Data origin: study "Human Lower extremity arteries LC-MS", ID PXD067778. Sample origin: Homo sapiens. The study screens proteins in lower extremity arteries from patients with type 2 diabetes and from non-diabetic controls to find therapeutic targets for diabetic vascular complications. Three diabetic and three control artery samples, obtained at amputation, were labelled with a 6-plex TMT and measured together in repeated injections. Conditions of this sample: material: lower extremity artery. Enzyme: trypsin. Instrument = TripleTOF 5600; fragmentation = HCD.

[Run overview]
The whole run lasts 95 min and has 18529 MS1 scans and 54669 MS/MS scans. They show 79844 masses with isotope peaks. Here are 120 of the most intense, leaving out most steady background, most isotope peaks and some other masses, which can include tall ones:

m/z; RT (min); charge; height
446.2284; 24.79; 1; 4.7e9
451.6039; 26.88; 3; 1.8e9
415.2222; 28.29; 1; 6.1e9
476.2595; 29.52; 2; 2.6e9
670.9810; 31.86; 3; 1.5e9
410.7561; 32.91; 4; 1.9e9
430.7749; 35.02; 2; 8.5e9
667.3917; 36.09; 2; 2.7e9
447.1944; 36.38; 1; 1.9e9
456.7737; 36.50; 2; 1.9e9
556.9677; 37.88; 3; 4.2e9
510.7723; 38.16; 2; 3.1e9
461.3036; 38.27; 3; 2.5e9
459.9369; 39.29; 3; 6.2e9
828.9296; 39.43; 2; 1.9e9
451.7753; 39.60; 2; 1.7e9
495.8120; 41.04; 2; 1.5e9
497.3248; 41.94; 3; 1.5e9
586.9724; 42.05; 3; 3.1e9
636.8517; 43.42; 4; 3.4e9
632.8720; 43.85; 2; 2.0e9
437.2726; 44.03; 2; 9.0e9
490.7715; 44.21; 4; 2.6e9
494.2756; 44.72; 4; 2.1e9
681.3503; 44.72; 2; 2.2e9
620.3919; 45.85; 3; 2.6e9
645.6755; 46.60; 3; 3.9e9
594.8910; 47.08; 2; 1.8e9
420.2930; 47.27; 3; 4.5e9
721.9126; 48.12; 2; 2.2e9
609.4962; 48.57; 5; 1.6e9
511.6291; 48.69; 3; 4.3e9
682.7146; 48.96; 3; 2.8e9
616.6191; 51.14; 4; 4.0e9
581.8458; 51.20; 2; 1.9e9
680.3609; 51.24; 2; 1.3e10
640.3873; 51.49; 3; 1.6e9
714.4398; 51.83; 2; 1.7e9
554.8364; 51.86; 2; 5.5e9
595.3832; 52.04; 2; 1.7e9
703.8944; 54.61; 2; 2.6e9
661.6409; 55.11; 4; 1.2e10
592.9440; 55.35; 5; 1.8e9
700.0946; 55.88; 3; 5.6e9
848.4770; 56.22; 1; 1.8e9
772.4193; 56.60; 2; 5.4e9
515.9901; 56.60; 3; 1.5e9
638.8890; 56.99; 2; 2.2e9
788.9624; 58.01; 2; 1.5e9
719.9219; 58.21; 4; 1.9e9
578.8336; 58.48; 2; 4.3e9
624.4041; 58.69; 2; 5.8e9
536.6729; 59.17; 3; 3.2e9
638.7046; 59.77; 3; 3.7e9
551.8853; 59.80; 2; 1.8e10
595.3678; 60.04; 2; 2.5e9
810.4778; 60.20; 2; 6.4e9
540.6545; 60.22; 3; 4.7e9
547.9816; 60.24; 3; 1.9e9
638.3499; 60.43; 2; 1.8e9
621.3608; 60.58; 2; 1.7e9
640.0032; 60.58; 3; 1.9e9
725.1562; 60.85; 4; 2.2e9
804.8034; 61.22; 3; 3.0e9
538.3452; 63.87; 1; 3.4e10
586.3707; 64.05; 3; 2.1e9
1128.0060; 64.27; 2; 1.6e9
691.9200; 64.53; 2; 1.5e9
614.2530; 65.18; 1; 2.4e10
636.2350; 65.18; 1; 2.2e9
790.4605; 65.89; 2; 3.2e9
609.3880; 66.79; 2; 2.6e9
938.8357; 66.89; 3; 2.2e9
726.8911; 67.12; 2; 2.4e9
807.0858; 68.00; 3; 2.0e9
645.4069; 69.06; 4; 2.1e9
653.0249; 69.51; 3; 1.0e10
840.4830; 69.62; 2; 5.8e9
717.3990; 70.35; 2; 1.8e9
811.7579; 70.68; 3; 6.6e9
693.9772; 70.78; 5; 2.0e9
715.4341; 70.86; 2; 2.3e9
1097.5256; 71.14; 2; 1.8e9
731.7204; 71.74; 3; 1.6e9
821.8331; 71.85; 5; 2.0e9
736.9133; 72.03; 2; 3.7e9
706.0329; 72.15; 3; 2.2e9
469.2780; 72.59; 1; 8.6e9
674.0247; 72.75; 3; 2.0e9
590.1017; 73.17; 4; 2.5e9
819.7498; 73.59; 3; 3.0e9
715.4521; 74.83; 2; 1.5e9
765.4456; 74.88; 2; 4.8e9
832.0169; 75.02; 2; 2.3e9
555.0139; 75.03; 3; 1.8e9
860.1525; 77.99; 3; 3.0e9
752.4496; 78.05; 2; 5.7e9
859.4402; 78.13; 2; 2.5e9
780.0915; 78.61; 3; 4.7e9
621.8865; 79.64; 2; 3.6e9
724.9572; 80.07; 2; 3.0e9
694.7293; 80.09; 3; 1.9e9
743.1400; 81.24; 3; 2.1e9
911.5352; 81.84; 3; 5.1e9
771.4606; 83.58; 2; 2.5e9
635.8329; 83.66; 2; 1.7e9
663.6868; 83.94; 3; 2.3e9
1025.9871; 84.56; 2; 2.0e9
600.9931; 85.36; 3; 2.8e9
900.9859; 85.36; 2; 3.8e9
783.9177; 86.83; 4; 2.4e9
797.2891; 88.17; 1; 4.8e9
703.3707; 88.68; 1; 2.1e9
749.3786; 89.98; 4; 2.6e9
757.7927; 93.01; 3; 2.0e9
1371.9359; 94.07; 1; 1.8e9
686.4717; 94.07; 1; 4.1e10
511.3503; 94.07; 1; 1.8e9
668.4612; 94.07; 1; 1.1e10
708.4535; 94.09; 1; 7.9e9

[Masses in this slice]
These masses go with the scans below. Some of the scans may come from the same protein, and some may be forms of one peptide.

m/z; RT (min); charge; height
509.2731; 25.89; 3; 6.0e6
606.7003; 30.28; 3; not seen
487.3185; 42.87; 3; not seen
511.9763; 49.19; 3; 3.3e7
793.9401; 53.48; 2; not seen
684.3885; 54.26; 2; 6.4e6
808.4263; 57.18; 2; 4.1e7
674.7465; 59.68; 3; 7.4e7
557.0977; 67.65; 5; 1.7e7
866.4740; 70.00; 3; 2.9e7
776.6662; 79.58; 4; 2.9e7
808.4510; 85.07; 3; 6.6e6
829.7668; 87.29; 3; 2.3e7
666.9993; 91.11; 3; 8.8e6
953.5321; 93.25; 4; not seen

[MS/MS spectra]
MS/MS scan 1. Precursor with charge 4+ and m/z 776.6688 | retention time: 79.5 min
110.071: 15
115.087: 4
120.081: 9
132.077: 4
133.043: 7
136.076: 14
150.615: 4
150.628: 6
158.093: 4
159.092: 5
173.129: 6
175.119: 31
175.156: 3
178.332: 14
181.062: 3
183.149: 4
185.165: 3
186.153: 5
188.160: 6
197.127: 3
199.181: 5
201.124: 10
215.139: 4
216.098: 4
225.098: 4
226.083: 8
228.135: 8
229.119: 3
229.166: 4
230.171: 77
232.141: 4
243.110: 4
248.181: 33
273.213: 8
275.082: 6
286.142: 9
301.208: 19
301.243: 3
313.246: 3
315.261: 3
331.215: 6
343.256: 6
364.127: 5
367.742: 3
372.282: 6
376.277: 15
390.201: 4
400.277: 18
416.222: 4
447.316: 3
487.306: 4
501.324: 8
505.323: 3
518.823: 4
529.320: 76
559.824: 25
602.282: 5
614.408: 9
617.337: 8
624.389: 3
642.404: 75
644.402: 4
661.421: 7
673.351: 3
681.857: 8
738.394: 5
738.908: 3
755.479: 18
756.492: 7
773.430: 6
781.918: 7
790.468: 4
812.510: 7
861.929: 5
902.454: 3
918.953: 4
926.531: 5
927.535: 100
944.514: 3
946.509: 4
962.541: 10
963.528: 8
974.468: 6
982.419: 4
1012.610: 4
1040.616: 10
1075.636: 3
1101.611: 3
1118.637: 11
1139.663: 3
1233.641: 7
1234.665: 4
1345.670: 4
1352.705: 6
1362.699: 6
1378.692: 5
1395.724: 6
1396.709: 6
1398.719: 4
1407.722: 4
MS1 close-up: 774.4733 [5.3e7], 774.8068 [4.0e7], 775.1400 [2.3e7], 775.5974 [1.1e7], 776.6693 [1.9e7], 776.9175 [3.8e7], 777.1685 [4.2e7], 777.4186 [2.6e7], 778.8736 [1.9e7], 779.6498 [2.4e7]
First choice: (+229.16)-AVELLGDIVQNC(+57.02)SLEDSQIEK(+229.16)ER
Match probability: 99%
Protein: Cytochrome b-c1 complex subunit 1, mitochondrial (UQCRC1, P31930)
Annotation: 927.535 = b7 | 230.171 = cleaved tag | 529.320 = b3 | 642.404 = b4 | 175.119 = y1 | 559.824 = y7(2+) | 301.208 = b1 | 400.277 = b2 | 755.479 = b5 | 1118.637 = y7 | 1040.616 = b8 | 201.124 = internal SL | 614.408 = a4 | 286.142 = internal LGD | 681.857 = y9(2+) | 617.337 = y8(2+) | 273.213 = a1 | 501.324 = a3 | 228.135 = internal VQ | 812.510 = b6 | 133.043 = immonium C(cam) | 661.421 = y3 | 781.918 = y11(2+) | 275.082 = internal NC(+57.02) | 1362.699 = y9 | 974.468 = y14-17(2+) | 173.129 = internal SL-28 | 1352.705 = y21(2+) | 773.430 = y4-17 | 372.282 = a2 | 331.215 = y3(2+) | 861.929 = y12(2+) | 738.394 = y10(2+) | 216.098 = internal SQ | 243.110 = internal QN | 918.953 = y13(2+) | 644.402 = y3-17 | 1345.670 = y9-17 | 158.093 = y1-17 | 487.306 = internal EK(+229.16) | 790.468 = y4 | 229.119 = internal VE | 1101.611 = y7-17 | 673.351 = y9-17(2+) | 624.389 = b4-18

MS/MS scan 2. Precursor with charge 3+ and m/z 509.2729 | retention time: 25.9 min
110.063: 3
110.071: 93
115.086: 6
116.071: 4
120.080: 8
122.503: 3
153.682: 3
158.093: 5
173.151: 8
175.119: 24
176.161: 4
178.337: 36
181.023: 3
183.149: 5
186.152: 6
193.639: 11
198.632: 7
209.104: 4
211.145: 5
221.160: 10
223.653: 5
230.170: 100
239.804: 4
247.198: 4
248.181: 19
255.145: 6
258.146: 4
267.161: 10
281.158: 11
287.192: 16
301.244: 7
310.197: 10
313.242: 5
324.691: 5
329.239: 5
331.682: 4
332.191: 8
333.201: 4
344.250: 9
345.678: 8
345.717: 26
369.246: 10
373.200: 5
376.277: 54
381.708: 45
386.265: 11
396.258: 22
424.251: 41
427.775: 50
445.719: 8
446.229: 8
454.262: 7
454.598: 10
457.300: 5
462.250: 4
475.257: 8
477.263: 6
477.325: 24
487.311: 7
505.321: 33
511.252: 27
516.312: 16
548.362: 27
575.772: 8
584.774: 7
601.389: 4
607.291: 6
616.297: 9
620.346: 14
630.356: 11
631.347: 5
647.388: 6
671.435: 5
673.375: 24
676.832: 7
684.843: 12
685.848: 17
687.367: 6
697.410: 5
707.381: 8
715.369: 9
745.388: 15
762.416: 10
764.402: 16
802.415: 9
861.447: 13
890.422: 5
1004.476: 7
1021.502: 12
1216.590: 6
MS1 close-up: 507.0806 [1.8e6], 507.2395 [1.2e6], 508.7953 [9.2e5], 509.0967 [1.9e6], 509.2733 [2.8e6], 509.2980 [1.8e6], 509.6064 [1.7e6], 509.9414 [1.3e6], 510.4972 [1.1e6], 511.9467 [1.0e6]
First choice: (+229.16)-RFNDGSDEK(+229.16)
Match probability: 99%
Protein: ATP synthase F(1) complex subunit alpha, mitochondrial (ATP5F1A, P25705)
Annotation: 230.170 = cleaved tag | 376.277 = y1 | 381.708 = b4(2+) | 505.321 = y2 | 511.252 = b7(2+) | 764.402 = y5 | 516.312 = b2-17 | 745.388 = b4-17 | 620.346 = y3 | 1021.502 = b7 | 630.356 = b3-17 | 193.639 = b1(2+) | 386.265 = b1 | 762.416 = b4 | 802.415 = b5-17 | 575.772 = b8(2+) | 707.381 = y4 | 345.678 = y4-17(2+) | 120.080 = immonium F | 487.311 = y2-18 | 1004.476 = b7-17 | 647.388 = b3 | 373.200 = b4-17(2+)

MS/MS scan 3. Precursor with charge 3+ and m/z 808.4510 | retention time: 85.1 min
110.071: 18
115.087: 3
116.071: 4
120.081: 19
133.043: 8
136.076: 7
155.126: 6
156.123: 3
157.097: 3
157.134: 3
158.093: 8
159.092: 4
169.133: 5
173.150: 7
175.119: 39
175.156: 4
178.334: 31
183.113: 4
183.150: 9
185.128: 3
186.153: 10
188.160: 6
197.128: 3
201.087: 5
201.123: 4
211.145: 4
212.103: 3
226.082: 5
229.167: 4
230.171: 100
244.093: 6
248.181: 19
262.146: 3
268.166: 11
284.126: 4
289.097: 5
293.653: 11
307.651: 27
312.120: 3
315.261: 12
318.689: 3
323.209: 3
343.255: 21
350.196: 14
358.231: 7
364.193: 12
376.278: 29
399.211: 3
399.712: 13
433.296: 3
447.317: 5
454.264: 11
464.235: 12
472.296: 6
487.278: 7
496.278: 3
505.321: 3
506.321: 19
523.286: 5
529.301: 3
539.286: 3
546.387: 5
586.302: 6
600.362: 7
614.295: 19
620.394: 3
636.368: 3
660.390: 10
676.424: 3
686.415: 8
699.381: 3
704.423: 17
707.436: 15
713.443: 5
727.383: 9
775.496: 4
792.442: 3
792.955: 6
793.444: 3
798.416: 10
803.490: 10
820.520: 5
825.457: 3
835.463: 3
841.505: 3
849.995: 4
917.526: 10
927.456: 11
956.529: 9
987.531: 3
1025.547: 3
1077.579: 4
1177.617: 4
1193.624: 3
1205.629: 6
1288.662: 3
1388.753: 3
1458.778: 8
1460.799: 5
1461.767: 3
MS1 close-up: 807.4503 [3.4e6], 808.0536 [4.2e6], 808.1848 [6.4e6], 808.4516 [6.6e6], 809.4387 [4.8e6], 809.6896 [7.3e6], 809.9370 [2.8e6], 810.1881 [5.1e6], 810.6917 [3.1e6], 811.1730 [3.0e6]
First choice: (+229.16)-IYPTVNC(+57.02)QPLGMISLMK(+229.16)
Match probability: 99%
Protein: Kininogen-1 (KNG1, P01042)
Annotation: 230.171 = cleaved tag | 376.278 = y1 | 343.255 = b1 | 506.321 = b2 | 704.423 = b4 | 707.436 = y4 | 315.261 = a1 | 917.526 = b6 | 803.490 = b5 | 133.043 = immonium C(cam) | 686.415 = b4-18 | 136.076 = immonium Y | 1205.629 = b8 | 820.520 = y5 | 775.496 = a5 | 496.278 = y7-17(2+) | 676.424 = a4

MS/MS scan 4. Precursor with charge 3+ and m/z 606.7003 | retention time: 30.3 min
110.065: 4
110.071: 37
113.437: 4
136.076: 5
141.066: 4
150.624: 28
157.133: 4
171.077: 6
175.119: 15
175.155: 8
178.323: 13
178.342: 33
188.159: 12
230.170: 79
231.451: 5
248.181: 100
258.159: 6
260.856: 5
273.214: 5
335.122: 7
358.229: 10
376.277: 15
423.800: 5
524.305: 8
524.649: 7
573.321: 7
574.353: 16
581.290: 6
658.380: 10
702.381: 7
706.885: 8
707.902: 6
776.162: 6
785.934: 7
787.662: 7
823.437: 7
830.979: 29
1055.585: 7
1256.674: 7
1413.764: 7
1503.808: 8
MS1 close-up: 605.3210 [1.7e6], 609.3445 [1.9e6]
First choice: not identified

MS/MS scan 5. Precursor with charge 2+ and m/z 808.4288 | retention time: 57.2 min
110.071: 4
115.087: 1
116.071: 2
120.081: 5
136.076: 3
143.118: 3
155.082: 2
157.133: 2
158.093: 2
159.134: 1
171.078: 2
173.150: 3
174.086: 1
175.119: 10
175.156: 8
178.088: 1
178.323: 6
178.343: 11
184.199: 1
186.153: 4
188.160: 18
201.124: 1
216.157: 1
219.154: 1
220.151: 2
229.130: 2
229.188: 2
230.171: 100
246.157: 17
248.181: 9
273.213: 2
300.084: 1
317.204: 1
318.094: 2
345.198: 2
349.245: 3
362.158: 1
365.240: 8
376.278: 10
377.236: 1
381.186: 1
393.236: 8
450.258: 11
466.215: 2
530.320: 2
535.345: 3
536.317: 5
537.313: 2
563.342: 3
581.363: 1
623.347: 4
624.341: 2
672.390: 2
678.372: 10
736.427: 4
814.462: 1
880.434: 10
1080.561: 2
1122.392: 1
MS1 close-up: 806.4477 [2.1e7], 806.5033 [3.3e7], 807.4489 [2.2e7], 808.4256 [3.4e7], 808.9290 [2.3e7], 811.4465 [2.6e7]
First choice: (+229.16)-YGLDSDLSC(+57.02)K(+229.16)
Match probability: 99%
Protein: Pigment epithelium-derived factor (SERPINF1, P36955)
Annotation: 230.171 = cleaved tag | 450.258 = b2 | 678.372 = b4 | 880.434 = b6 | 376.278 = y1 | 365.240 = a1 | 393.236 = b1 | 536.317 = y2 | 623.347 = y3 | 736.427 = y4 | 563.342 = b3 | 535.345 = a3 | 136.076 = immonium Y | 318.094 = internal DSD | 1080.561 = b8 | 300.084 = internal DSD-18

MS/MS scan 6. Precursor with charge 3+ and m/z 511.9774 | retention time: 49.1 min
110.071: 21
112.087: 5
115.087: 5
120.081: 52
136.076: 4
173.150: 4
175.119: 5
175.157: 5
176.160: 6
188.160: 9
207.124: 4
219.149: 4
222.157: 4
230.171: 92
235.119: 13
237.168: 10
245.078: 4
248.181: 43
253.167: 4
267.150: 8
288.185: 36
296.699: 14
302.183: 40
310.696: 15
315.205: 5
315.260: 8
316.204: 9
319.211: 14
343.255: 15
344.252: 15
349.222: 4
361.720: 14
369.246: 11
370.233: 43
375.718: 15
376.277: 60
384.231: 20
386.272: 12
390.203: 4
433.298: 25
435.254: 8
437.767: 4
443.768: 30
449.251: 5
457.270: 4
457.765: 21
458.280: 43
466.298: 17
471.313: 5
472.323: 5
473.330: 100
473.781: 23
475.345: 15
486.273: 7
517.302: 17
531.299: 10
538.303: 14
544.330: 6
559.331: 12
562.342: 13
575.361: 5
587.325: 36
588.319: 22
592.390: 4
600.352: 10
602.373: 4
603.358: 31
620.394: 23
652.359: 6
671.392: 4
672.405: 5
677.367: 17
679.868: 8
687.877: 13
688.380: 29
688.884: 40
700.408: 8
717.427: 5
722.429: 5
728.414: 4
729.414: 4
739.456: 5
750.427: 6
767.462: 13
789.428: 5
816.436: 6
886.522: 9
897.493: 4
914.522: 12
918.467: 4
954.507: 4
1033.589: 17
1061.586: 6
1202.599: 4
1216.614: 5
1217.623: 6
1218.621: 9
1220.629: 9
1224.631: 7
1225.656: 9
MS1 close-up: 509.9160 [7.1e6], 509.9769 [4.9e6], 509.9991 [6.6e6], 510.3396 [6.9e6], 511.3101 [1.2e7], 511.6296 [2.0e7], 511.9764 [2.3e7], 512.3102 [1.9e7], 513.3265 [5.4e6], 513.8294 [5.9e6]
First choice: (+229.16)-RPHFFFPK(+229.16)
Match probability: 99%
Protein: Clusterin (CLU, P10909)
Annotation: 473.330 = y2 | 230.171 = cleaved tag | 376.277 = y1 | 120.081 = immonium F | 302.183 = b3-17(2+) | 603.358 = b3-17 | 110.071 = immonium H | 457.765 = b5(2+) | 384.231 = b4(2+) | 466.298 = b2-17 | 310.696 = b3(2+) | 375.718 = b4-17(2+) | 767.462 = prec(2+) | 914.522 = b5 | 386.272 = b1 | 237.168 = y2(2+) | 531.299 = b6(2+) | 886.522 = a5 | 1061.586 = b6 | 750.427 = b4-17 | 112.087 = immonium R-17 | 449.251 = b5-17(2+) | 897.493 = b5-17 | 592.390 = a3 | 602.373 = b3-18
Another precursor seems to contribute: (+229.16)-LDELRDEGK(+229.16) [z=3] - 433.298 = y2 | 458.280 = b2 | 562.342 = y3 | 587.325 = b3 | 677.367 = y4 | 700.408 = b4

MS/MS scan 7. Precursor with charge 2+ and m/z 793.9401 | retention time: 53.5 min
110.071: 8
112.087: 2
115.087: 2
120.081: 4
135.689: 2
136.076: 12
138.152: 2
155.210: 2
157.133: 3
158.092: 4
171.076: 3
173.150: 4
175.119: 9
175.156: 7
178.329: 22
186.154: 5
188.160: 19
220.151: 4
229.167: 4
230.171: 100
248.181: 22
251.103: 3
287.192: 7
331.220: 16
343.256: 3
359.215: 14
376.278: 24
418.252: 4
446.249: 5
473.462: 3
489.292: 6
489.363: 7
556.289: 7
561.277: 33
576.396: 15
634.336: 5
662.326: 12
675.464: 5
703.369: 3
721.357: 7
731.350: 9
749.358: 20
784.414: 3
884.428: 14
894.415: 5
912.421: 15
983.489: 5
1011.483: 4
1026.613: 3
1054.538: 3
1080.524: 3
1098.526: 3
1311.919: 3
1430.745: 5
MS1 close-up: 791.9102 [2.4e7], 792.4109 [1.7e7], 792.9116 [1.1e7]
First choice: (+229.16)-ESDTSYVSLK(+229.16)
Match probability: 99%
Protein: C-reactive protein (CRP, P02741)
Annotation: 230.171 = cleaved tag | 561.277 = b3 | 376.278 = y1 | 749.358 = b5 | 331.220 = a1 | 576.396 = y3 | 912.421 = b6 | 359.215 = b1 | 884.428 = a6 | 662.326 = b4 | 136.076 = immonium Y | 731.350 = b5-18 | 489.363 = y2 | 721.357 = a5 | 446.249 = b2 | 894.415 = b6-18 | 675.464 = y4 | 983.489 = a7 | 1011.483 = b7 | 418.252 = a2 | 1026.613 = y7 | 1098.526 = b8 | 251.103 = internal SY

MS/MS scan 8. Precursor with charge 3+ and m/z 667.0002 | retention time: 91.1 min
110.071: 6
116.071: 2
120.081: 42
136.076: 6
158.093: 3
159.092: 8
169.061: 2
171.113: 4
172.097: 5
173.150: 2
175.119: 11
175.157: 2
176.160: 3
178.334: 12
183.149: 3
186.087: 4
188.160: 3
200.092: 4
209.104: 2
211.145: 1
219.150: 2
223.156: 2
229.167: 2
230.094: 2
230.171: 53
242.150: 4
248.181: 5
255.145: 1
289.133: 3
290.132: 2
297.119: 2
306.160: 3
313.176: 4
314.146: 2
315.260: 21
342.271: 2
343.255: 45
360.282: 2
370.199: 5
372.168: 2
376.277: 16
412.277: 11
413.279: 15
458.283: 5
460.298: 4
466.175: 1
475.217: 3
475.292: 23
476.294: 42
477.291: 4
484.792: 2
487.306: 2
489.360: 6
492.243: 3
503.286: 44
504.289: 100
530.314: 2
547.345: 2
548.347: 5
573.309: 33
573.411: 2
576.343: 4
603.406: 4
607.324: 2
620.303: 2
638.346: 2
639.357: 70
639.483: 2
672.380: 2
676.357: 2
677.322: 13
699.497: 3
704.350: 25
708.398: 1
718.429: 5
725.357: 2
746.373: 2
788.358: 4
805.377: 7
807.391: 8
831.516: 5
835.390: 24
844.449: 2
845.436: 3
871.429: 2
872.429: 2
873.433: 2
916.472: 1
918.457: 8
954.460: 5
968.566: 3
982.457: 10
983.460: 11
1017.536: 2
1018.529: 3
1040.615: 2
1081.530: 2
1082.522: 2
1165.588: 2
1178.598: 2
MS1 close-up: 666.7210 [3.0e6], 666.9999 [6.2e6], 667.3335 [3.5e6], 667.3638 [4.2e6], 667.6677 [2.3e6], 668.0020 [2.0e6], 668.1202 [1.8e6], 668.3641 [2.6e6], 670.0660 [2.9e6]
First choice: (+229.16)-IDDMMFVLQGQWMR
Match probability: 99%
Protein: Cytochrome b-c1 complex subunit 1, mitochondrial (UQCRC1, P31930)
Annotation: 230.171 = cleaved tag | 343.255 = b1 | 120.081 = immonium F | 573.309 = b3 | 704.350 = b4 | 835.390 = b5 | 315.260 = a1 | 677.322 = y5 | 983.460 = b6 iso1 | 175.119 = y1 | 982.457 = b6 | 918.457 = y7 | 807.391 = a5 | 159.092 = immonium W | 805.377 = y6 | 458.283 = b2 | 954.460 = a6 | 788.358 = y6-17 | 158.093 = y1-17 | 289.133 = y2-17 | 306.160 = y2 | 492.243 = y3 | 475.217 = y3-17 | 676.357 = a4 | 314.146 = internal QGQ | 372.168 = internal GQW | 1017.536 = y8 | 620.303 = y4 | 1081.530 = b7

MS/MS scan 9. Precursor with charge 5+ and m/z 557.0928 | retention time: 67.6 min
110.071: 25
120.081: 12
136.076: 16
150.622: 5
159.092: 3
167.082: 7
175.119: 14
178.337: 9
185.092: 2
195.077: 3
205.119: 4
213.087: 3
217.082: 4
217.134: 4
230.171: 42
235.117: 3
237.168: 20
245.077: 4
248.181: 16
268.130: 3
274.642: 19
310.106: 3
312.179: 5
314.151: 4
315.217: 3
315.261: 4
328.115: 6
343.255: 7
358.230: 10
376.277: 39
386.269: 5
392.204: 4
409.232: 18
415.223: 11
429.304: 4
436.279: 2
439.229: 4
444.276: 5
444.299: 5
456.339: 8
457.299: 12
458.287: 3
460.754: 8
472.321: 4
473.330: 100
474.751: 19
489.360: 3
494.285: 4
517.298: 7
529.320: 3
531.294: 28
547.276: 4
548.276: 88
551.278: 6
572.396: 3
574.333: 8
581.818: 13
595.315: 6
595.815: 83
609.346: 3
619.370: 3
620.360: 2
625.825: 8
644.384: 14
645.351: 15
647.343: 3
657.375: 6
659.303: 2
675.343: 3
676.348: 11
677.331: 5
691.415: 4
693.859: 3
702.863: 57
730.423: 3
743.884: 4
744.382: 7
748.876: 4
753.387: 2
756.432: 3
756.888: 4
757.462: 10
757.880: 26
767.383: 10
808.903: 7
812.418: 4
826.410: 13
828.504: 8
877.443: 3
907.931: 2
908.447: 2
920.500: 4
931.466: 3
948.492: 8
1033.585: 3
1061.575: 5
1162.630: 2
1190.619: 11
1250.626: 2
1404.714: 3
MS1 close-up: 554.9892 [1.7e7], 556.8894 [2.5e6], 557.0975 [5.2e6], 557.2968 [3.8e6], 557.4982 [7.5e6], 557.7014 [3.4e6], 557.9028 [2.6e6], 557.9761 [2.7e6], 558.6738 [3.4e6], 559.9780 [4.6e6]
First choice: (+229.16)-FFTREPQDTYHYLPFSLPHR selected as M+1
Match probability: 70%
Protein: Clusterin (CLU, P10909), if the peptide is right
Annotation: 230.171 = cleaved tag | 757.880 = b10(2+) | 110.071 = immonium H | 409.232 = y3 | 136.076 = immonium Y | 175.119 = y1 | 826.410 = b11(2+) | 120.081 = immonium F | 676.348 = b9(2+) | 625.825 = b8(2+) | 551.278 = b11(3+) | 312.179 = y2 | 748.876 = b10-18(2+) | 756.888 = y12-18(2+) | 205.119 = y3(2+) | 392.204 = y3-17 | 609.346 = y5

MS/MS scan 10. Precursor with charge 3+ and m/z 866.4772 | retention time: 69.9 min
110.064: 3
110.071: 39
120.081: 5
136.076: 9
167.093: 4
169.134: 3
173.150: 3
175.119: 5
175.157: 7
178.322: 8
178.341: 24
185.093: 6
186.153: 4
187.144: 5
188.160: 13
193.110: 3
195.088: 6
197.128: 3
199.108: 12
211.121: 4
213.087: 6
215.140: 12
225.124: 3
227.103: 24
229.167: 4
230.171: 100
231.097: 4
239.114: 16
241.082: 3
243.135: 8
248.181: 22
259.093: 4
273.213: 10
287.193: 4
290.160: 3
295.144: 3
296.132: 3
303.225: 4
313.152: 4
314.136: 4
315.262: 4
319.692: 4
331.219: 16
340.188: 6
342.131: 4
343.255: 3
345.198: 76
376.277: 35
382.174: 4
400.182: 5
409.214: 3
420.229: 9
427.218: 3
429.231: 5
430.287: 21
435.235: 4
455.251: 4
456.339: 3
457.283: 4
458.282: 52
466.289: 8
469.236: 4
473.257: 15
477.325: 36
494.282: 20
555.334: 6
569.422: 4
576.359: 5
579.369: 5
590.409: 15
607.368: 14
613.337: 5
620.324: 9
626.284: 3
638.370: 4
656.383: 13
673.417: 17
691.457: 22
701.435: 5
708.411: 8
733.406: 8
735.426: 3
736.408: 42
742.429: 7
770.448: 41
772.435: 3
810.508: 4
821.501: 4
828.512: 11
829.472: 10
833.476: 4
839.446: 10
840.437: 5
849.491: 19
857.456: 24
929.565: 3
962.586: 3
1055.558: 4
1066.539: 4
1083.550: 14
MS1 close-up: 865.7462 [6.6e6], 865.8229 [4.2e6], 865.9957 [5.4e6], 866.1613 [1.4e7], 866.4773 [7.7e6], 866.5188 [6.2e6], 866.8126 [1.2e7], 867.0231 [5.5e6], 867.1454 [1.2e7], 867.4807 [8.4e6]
First choice: (+229.16)-DIPTNSPELEETLTHTITK(+229.16)
Match probability: 99%
Protein: Kininogen-1 (KNG1, P01042)
Annotation: 230.171 = cleaved tag | 345.198 = b1 | 458.282 = b2 | 110.071 = immonium H | 477.325 = y2 | 376.277 = y1 | 857.456 = b6 | 691.457 = y4 | 430.287 = a2 | 590.409 = y3 | 1083.550 = b8 | 656.383 = b4 | 828.512 = y5 | 839.446 = b6-18 | 340.188 = internal PEL | 555.334 = b3 | 840.437 = b6-17 | 400.182 = internal PTNS | 810.508 = y5-18 | 287.193 = y3-17(2+) | 313.152 = internal PTN | 314.136 = internal SPE | 1055.558 = a8 | 638.370 = b4-18 | 626.284 = internal PTNSPE | 427.218 = internal SPEL | 295.144 = internal PTN-18 | 929.565 = y6

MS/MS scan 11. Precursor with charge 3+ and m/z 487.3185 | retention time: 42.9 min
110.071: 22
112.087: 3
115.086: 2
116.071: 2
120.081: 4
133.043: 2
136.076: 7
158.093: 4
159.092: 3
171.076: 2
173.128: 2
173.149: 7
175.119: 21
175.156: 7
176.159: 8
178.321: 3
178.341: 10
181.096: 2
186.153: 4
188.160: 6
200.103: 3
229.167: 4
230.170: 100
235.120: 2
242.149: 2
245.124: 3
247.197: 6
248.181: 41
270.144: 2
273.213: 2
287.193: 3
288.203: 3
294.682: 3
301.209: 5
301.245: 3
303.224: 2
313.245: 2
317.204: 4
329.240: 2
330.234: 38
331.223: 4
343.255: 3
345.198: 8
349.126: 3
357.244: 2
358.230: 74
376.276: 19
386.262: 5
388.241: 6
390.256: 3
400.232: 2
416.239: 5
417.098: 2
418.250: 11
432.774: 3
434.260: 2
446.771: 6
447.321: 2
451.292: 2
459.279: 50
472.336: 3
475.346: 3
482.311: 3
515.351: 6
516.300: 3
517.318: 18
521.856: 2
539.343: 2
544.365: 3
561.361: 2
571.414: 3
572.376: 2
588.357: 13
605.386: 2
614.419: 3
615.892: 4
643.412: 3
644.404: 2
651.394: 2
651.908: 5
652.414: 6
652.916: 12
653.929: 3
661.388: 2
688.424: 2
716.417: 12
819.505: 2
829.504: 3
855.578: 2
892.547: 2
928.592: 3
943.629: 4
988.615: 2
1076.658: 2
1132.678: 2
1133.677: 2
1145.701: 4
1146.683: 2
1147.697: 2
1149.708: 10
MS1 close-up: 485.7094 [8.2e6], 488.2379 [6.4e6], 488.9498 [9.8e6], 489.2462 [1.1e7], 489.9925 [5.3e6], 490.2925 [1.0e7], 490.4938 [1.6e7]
First choice: (+229.16)-STVAQLVK(+229.16)R
Match probability: 99%
Protein: ATP synthase F(1) complex subunit alpha, mitochondrial (ATP5F1A, P25705)
Annotation: 230.170 = cleaved tag | 175.119 = y1 | 517.318 = b3 | 588.357 = b4 | 716.417 = b5 | 418.250 = b2 | 515.351 = y2-17 | 943.629 = y6 | 317.204 = b1 | 158.093 = y1-17 | 614.419 = y3-17 | 829.504 = b6 | 390.256 = a2 | 643.412 = b8(2+) | 112.087 = immonium R-17 | 400.232 = b2-18 | 688.424 = a5 | 521.856 = y7(2+) | 855.578 = y5-17 | 572.376 = y8(2+)

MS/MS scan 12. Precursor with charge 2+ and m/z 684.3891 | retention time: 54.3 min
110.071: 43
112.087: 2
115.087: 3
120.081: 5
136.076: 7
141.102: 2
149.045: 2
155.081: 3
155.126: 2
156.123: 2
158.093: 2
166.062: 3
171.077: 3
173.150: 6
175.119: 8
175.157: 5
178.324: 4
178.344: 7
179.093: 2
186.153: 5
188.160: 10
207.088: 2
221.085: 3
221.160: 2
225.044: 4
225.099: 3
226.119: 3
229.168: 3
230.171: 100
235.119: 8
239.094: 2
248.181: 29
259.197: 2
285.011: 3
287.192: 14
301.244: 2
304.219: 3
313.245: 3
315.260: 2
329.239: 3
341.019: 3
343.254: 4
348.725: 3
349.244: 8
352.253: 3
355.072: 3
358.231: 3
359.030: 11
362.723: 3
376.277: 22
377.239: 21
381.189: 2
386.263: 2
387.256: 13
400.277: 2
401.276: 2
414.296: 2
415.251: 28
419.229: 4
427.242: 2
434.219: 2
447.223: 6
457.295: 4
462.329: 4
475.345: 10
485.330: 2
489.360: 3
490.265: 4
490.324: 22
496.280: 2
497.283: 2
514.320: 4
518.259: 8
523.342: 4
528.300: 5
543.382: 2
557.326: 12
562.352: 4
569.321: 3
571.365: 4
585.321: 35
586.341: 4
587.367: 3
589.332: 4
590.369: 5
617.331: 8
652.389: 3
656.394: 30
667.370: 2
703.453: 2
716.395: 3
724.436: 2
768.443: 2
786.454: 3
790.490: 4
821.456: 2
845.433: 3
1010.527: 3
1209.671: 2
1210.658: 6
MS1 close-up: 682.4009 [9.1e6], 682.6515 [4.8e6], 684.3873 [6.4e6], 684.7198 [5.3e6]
First choice: (+229.16)-GC(+57.02)AVVEFK(+229.16)
Match probability: 90%
Protein: Heterogeneous nuclear ribonucleoprotein M (HNRNPM, P52272)
Annotation: 230.171 = cleaved tag | 376.277 = y1 | 287.192 = b1 | 617.331 = b4 | 518.259 = b3 | 447.223 = b2 | 120.081 = immonium F | 589.332 = a4 | 419.229 = a2 | 523.342 = y2 | 490.265 = a3 | 845.433 = b6 | 652.389 = y3 | 716.395 = b5 | 259.197 = a1

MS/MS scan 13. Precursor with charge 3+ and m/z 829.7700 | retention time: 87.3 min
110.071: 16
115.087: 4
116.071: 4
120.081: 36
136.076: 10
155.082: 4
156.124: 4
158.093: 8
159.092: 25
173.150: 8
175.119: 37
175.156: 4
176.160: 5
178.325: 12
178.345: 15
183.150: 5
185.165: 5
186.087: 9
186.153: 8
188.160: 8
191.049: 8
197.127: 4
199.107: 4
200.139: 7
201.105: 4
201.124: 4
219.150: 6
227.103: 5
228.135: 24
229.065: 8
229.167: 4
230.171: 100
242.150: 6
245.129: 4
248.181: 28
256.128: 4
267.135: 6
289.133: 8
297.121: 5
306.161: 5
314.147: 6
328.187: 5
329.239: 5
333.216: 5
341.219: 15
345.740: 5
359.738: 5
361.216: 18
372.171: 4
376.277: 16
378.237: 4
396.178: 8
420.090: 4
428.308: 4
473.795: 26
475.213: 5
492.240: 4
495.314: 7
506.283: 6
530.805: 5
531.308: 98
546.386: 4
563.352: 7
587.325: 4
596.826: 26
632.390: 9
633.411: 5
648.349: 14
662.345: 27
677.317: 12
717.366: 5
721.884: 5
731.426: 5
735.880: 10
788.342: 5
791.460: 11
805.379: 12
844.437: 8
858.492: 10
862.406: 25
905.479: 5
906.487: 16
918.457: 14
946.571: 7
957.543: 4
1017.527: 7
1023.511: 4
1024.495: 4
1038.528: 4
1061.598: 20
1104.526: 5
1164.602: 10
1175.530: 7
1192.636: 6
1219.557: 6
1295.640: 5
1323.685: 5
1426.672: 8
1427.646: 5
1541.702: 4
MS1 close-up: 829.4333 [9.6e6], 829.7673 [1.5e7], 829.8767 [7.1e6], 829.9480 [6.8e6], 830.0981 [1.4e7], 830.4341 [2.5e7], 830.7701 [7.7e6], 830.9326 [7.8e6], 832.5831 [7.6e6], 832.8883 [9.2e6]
Against scan 8, the neutral mass is about 488.31 Da heavier. Recurring here: that scan's y1, y2, y3, y5, y6, y7 and y8. Shifted by that mass: scan 8's b2 to 946.571 (b4 here), b3 to 1061.598 (b5 here), b4 to 1192.636 (b6 here), b5 to 1323.685 (b7 here).
First choice: (+229.16)-MK(+229.16)IDDMMFVLQGQWMR
Match probability: 99%
Protein: Cytochrome b-c1 complex subunit 1, mitochondrial (UQCRC1, P31930)
Annotation: 230.171 = cleaved tag | 531.308 = b5(2+) | 175.119 = y1 | 120.081 = immonium F | 662.345 = b7(2+) | 596.826 = b6(2+) | 473.795 = b4(2+) | 159.092 = immonium W | 1061.598 = b5 | 361.216 = b1 | 341.219 = internal VLQ | 918.457 = y7 | 805.379 = y6 | 677.317 = y5 | 1164.602 = y9 | 735.880 = b8(2+) | 186.087 = internal QG | 158.093 = y1-17 | 1426.672 = y11 | 289.133 = y2-17 | 1017.527 = y8 | 946.571 = b4 | 1192.636 = b6 | 242.150 = internal LQ | 314.147 = internal QGQ | 475.213 = y3-17 | 333.216 = a1 | 359.738 = b2(2+) | 1295.640 = y10 | 788.342 = y6-17 | 1323.685 = b7 | 306.161 = y2 | 492.240 = y3 | 1541.702 = y12

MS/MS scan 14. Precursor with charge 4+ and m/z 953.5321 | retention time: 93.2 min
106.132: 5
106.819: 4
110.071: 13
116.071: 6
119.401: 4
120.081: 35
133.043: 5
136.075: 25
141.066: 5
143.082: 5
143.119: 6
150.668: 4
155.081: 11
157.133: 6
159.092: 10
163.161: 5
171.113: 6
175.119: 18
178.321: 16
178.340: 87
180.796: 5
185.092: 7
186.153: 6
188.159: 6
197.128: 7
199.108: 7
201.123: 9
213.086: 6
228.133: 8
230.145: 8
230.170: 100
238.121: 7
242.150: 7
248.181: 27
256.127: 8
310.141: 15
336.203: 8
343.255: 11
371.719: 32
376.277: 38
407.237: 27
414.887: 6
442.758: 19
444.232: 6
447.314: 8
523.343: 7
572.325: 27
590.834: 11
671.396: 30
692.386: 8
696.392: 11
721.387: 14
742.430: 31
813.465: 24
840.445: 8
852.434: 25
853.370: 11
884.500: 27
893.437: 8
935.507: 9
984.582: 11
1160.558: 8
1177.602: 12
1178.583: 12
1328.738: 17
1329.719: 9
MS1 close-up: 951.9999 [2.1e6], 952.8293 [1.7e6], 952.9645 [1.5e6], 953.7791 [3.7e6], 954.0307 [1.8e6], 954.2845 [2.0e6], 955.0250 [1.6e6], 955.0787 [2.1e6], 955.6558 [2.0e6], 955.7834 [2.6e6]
First choice: (+229.16)-AAEAVAAAVGTGATTAAVMAAAGIAAIGPAK(+229.16)ELEAER selected as M+1
Match probability: 60%
Protein: Microtubule-associated protein 1B (MAP1B, P46821), if the peptide is right
Annotation: 230.170 = cleaved tag | 742.430 = b6 | 671.396 = b5 | 884.500 = b8 | 572.325 = b4 | 813.465 = b7 | 175.119 = y1 | 1328.738 = y10

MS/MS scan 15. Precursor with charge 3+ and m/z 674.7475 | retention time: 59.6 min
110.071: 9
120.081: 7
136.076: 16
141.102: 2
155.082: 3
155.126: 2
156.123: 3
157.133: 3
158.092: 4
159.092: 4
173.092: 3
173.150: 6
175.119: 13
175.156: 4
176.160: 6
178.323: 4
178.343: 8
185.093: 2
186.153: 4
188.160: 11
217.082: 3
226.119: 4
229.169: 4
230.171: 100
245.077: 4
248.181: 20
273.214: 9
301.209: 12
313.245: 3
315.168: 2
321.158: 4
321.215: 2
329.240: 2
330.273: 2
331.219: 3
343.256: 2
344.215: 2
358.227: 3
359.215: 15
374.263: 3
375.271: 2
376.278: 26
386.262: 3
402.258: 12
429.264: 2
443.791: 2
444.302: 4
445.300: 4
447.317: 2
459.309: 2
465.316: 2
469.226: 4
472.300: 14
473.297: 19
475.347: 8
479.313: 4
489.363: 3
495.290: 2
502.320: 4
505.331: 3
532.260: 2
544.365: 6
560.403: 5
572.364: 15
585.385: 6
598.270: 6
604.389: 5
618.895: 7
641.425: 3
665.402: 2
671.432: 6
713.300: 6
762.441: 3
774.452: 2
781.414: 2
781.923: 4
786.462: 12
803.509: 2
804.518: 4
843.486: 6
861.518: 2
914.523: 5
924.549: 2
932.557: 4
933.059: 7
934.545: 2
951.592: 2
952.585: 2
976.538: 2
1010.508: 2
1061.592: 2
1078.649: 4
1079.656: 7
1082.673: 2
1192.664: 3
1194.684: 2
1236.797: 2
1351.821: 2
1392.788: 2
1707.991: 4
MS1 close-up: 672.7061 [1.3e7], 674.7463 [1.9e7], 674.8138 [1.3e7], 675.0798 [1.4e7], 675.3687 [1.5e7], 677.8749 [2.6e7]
First choice: (+229.16)-ATAVVDGAFK(+229.16)EVK(+229.16)
Match probability: 99%
Protein: Peroxiredoxin-2 (PRDX2, P32119)
Annotation: 230.171 = cleaved tag | 376.278 = y1 | 473.297 = b3 | 572.364 = b4 | 786.462 = b6 | 301.209 = b1 | 402.258 = b2 | 273.214 = a1 | 475.347 = y2 | 618.895 = y7(2+) | 120.081 = immonium F | 843.486 = b7 | 671.432 = b5 | 544.365 = a4 | 604.389 = y3 | 914.523 = b8 | 445.300 = a3 | 374.263 = a2 | 1351.821 = y8 | 1061.592 = b9 | 861.518 = y12(2+) | 774.452 = b11(2+)

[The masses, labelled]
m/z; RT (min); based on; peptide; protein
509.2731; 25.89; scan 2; (+229.16)-RFNDGSDEK(+229.16); ATP5F1A
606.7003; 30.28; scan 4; unlabelled; -
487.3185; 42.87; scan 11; (+229.16)-STVAQLVK(+229.16)R; ATP5F1A
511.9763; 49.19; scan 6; (+229.16)-RPHFFFPK(+229.16); CLU
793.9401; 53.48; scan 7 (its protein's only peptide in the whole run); (+229.16)-ESDTSYVSLK(+229.16); CRP (rests on one peptide)
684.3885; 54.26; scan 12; (+229.16)-GC(+57.02)AVVEFK(+229.16); HNRNPM
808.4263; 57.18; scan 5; (+229.16)-YGLDSDLSC(+57.02)K(+229.16); SERPINF1
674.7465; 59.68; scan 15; (+229.16)-ATAVVDGAFK(+229.16)EVK(+229.16); PRDX2
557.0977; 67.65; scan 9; (+229.16)-FFTREPQDTYHYLPFSLPHR selected as M+1 (uncertain); CLU, if the peptide is right
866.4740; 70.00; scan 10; (+229.16)-DIPTNSPELEETLTHTITK(+229.16); KNG1
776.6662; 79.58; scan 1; (+229.16)-AVELLGDIVQNC(+57.02)SLEDSQIEK(+229.16)ER; UQCRC1
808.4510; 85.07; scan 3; (+229.16)-IYPTVNC(+57.02)QPLGMISLMK(+229.16); KNG1
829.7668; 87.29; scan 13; (+229.16)-MK(+229.16)IDDMMFVLQGQWMR; UQCRC1
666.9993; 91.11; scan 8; (+229.16)-IDDMMFVLQGQWMR; UQCRC1
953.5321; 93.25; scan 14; (+229.16)-AAEAVAAAVGTGATTAAVMAAAGIAAIGPAK(+229.16)ELEAER selected as M+1 (uncertain); MAP1B, if the peptide is right

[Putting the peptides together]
- Scans 1, 8 and 13: 3 peptides of Cytochrome b-c1 complex subunit 1, mitochondrial (UQCRC1, P31930). These scans cover residues 143-165 and 363-378 of its 480 residues.
- Scans 2 and 11: 2 peptides of ATP synthase F(1) complex subunit alpha, mitochondrial (ATP5F1A, P25705). These scans cover residues 231-239 and 254-262 of its 553 residues.
- Scans 3 and 10: 2 peptides of Kininogen-1 (KNG1, P01042). These scans cover residues 270-288 and 364-380 of its 644 residues.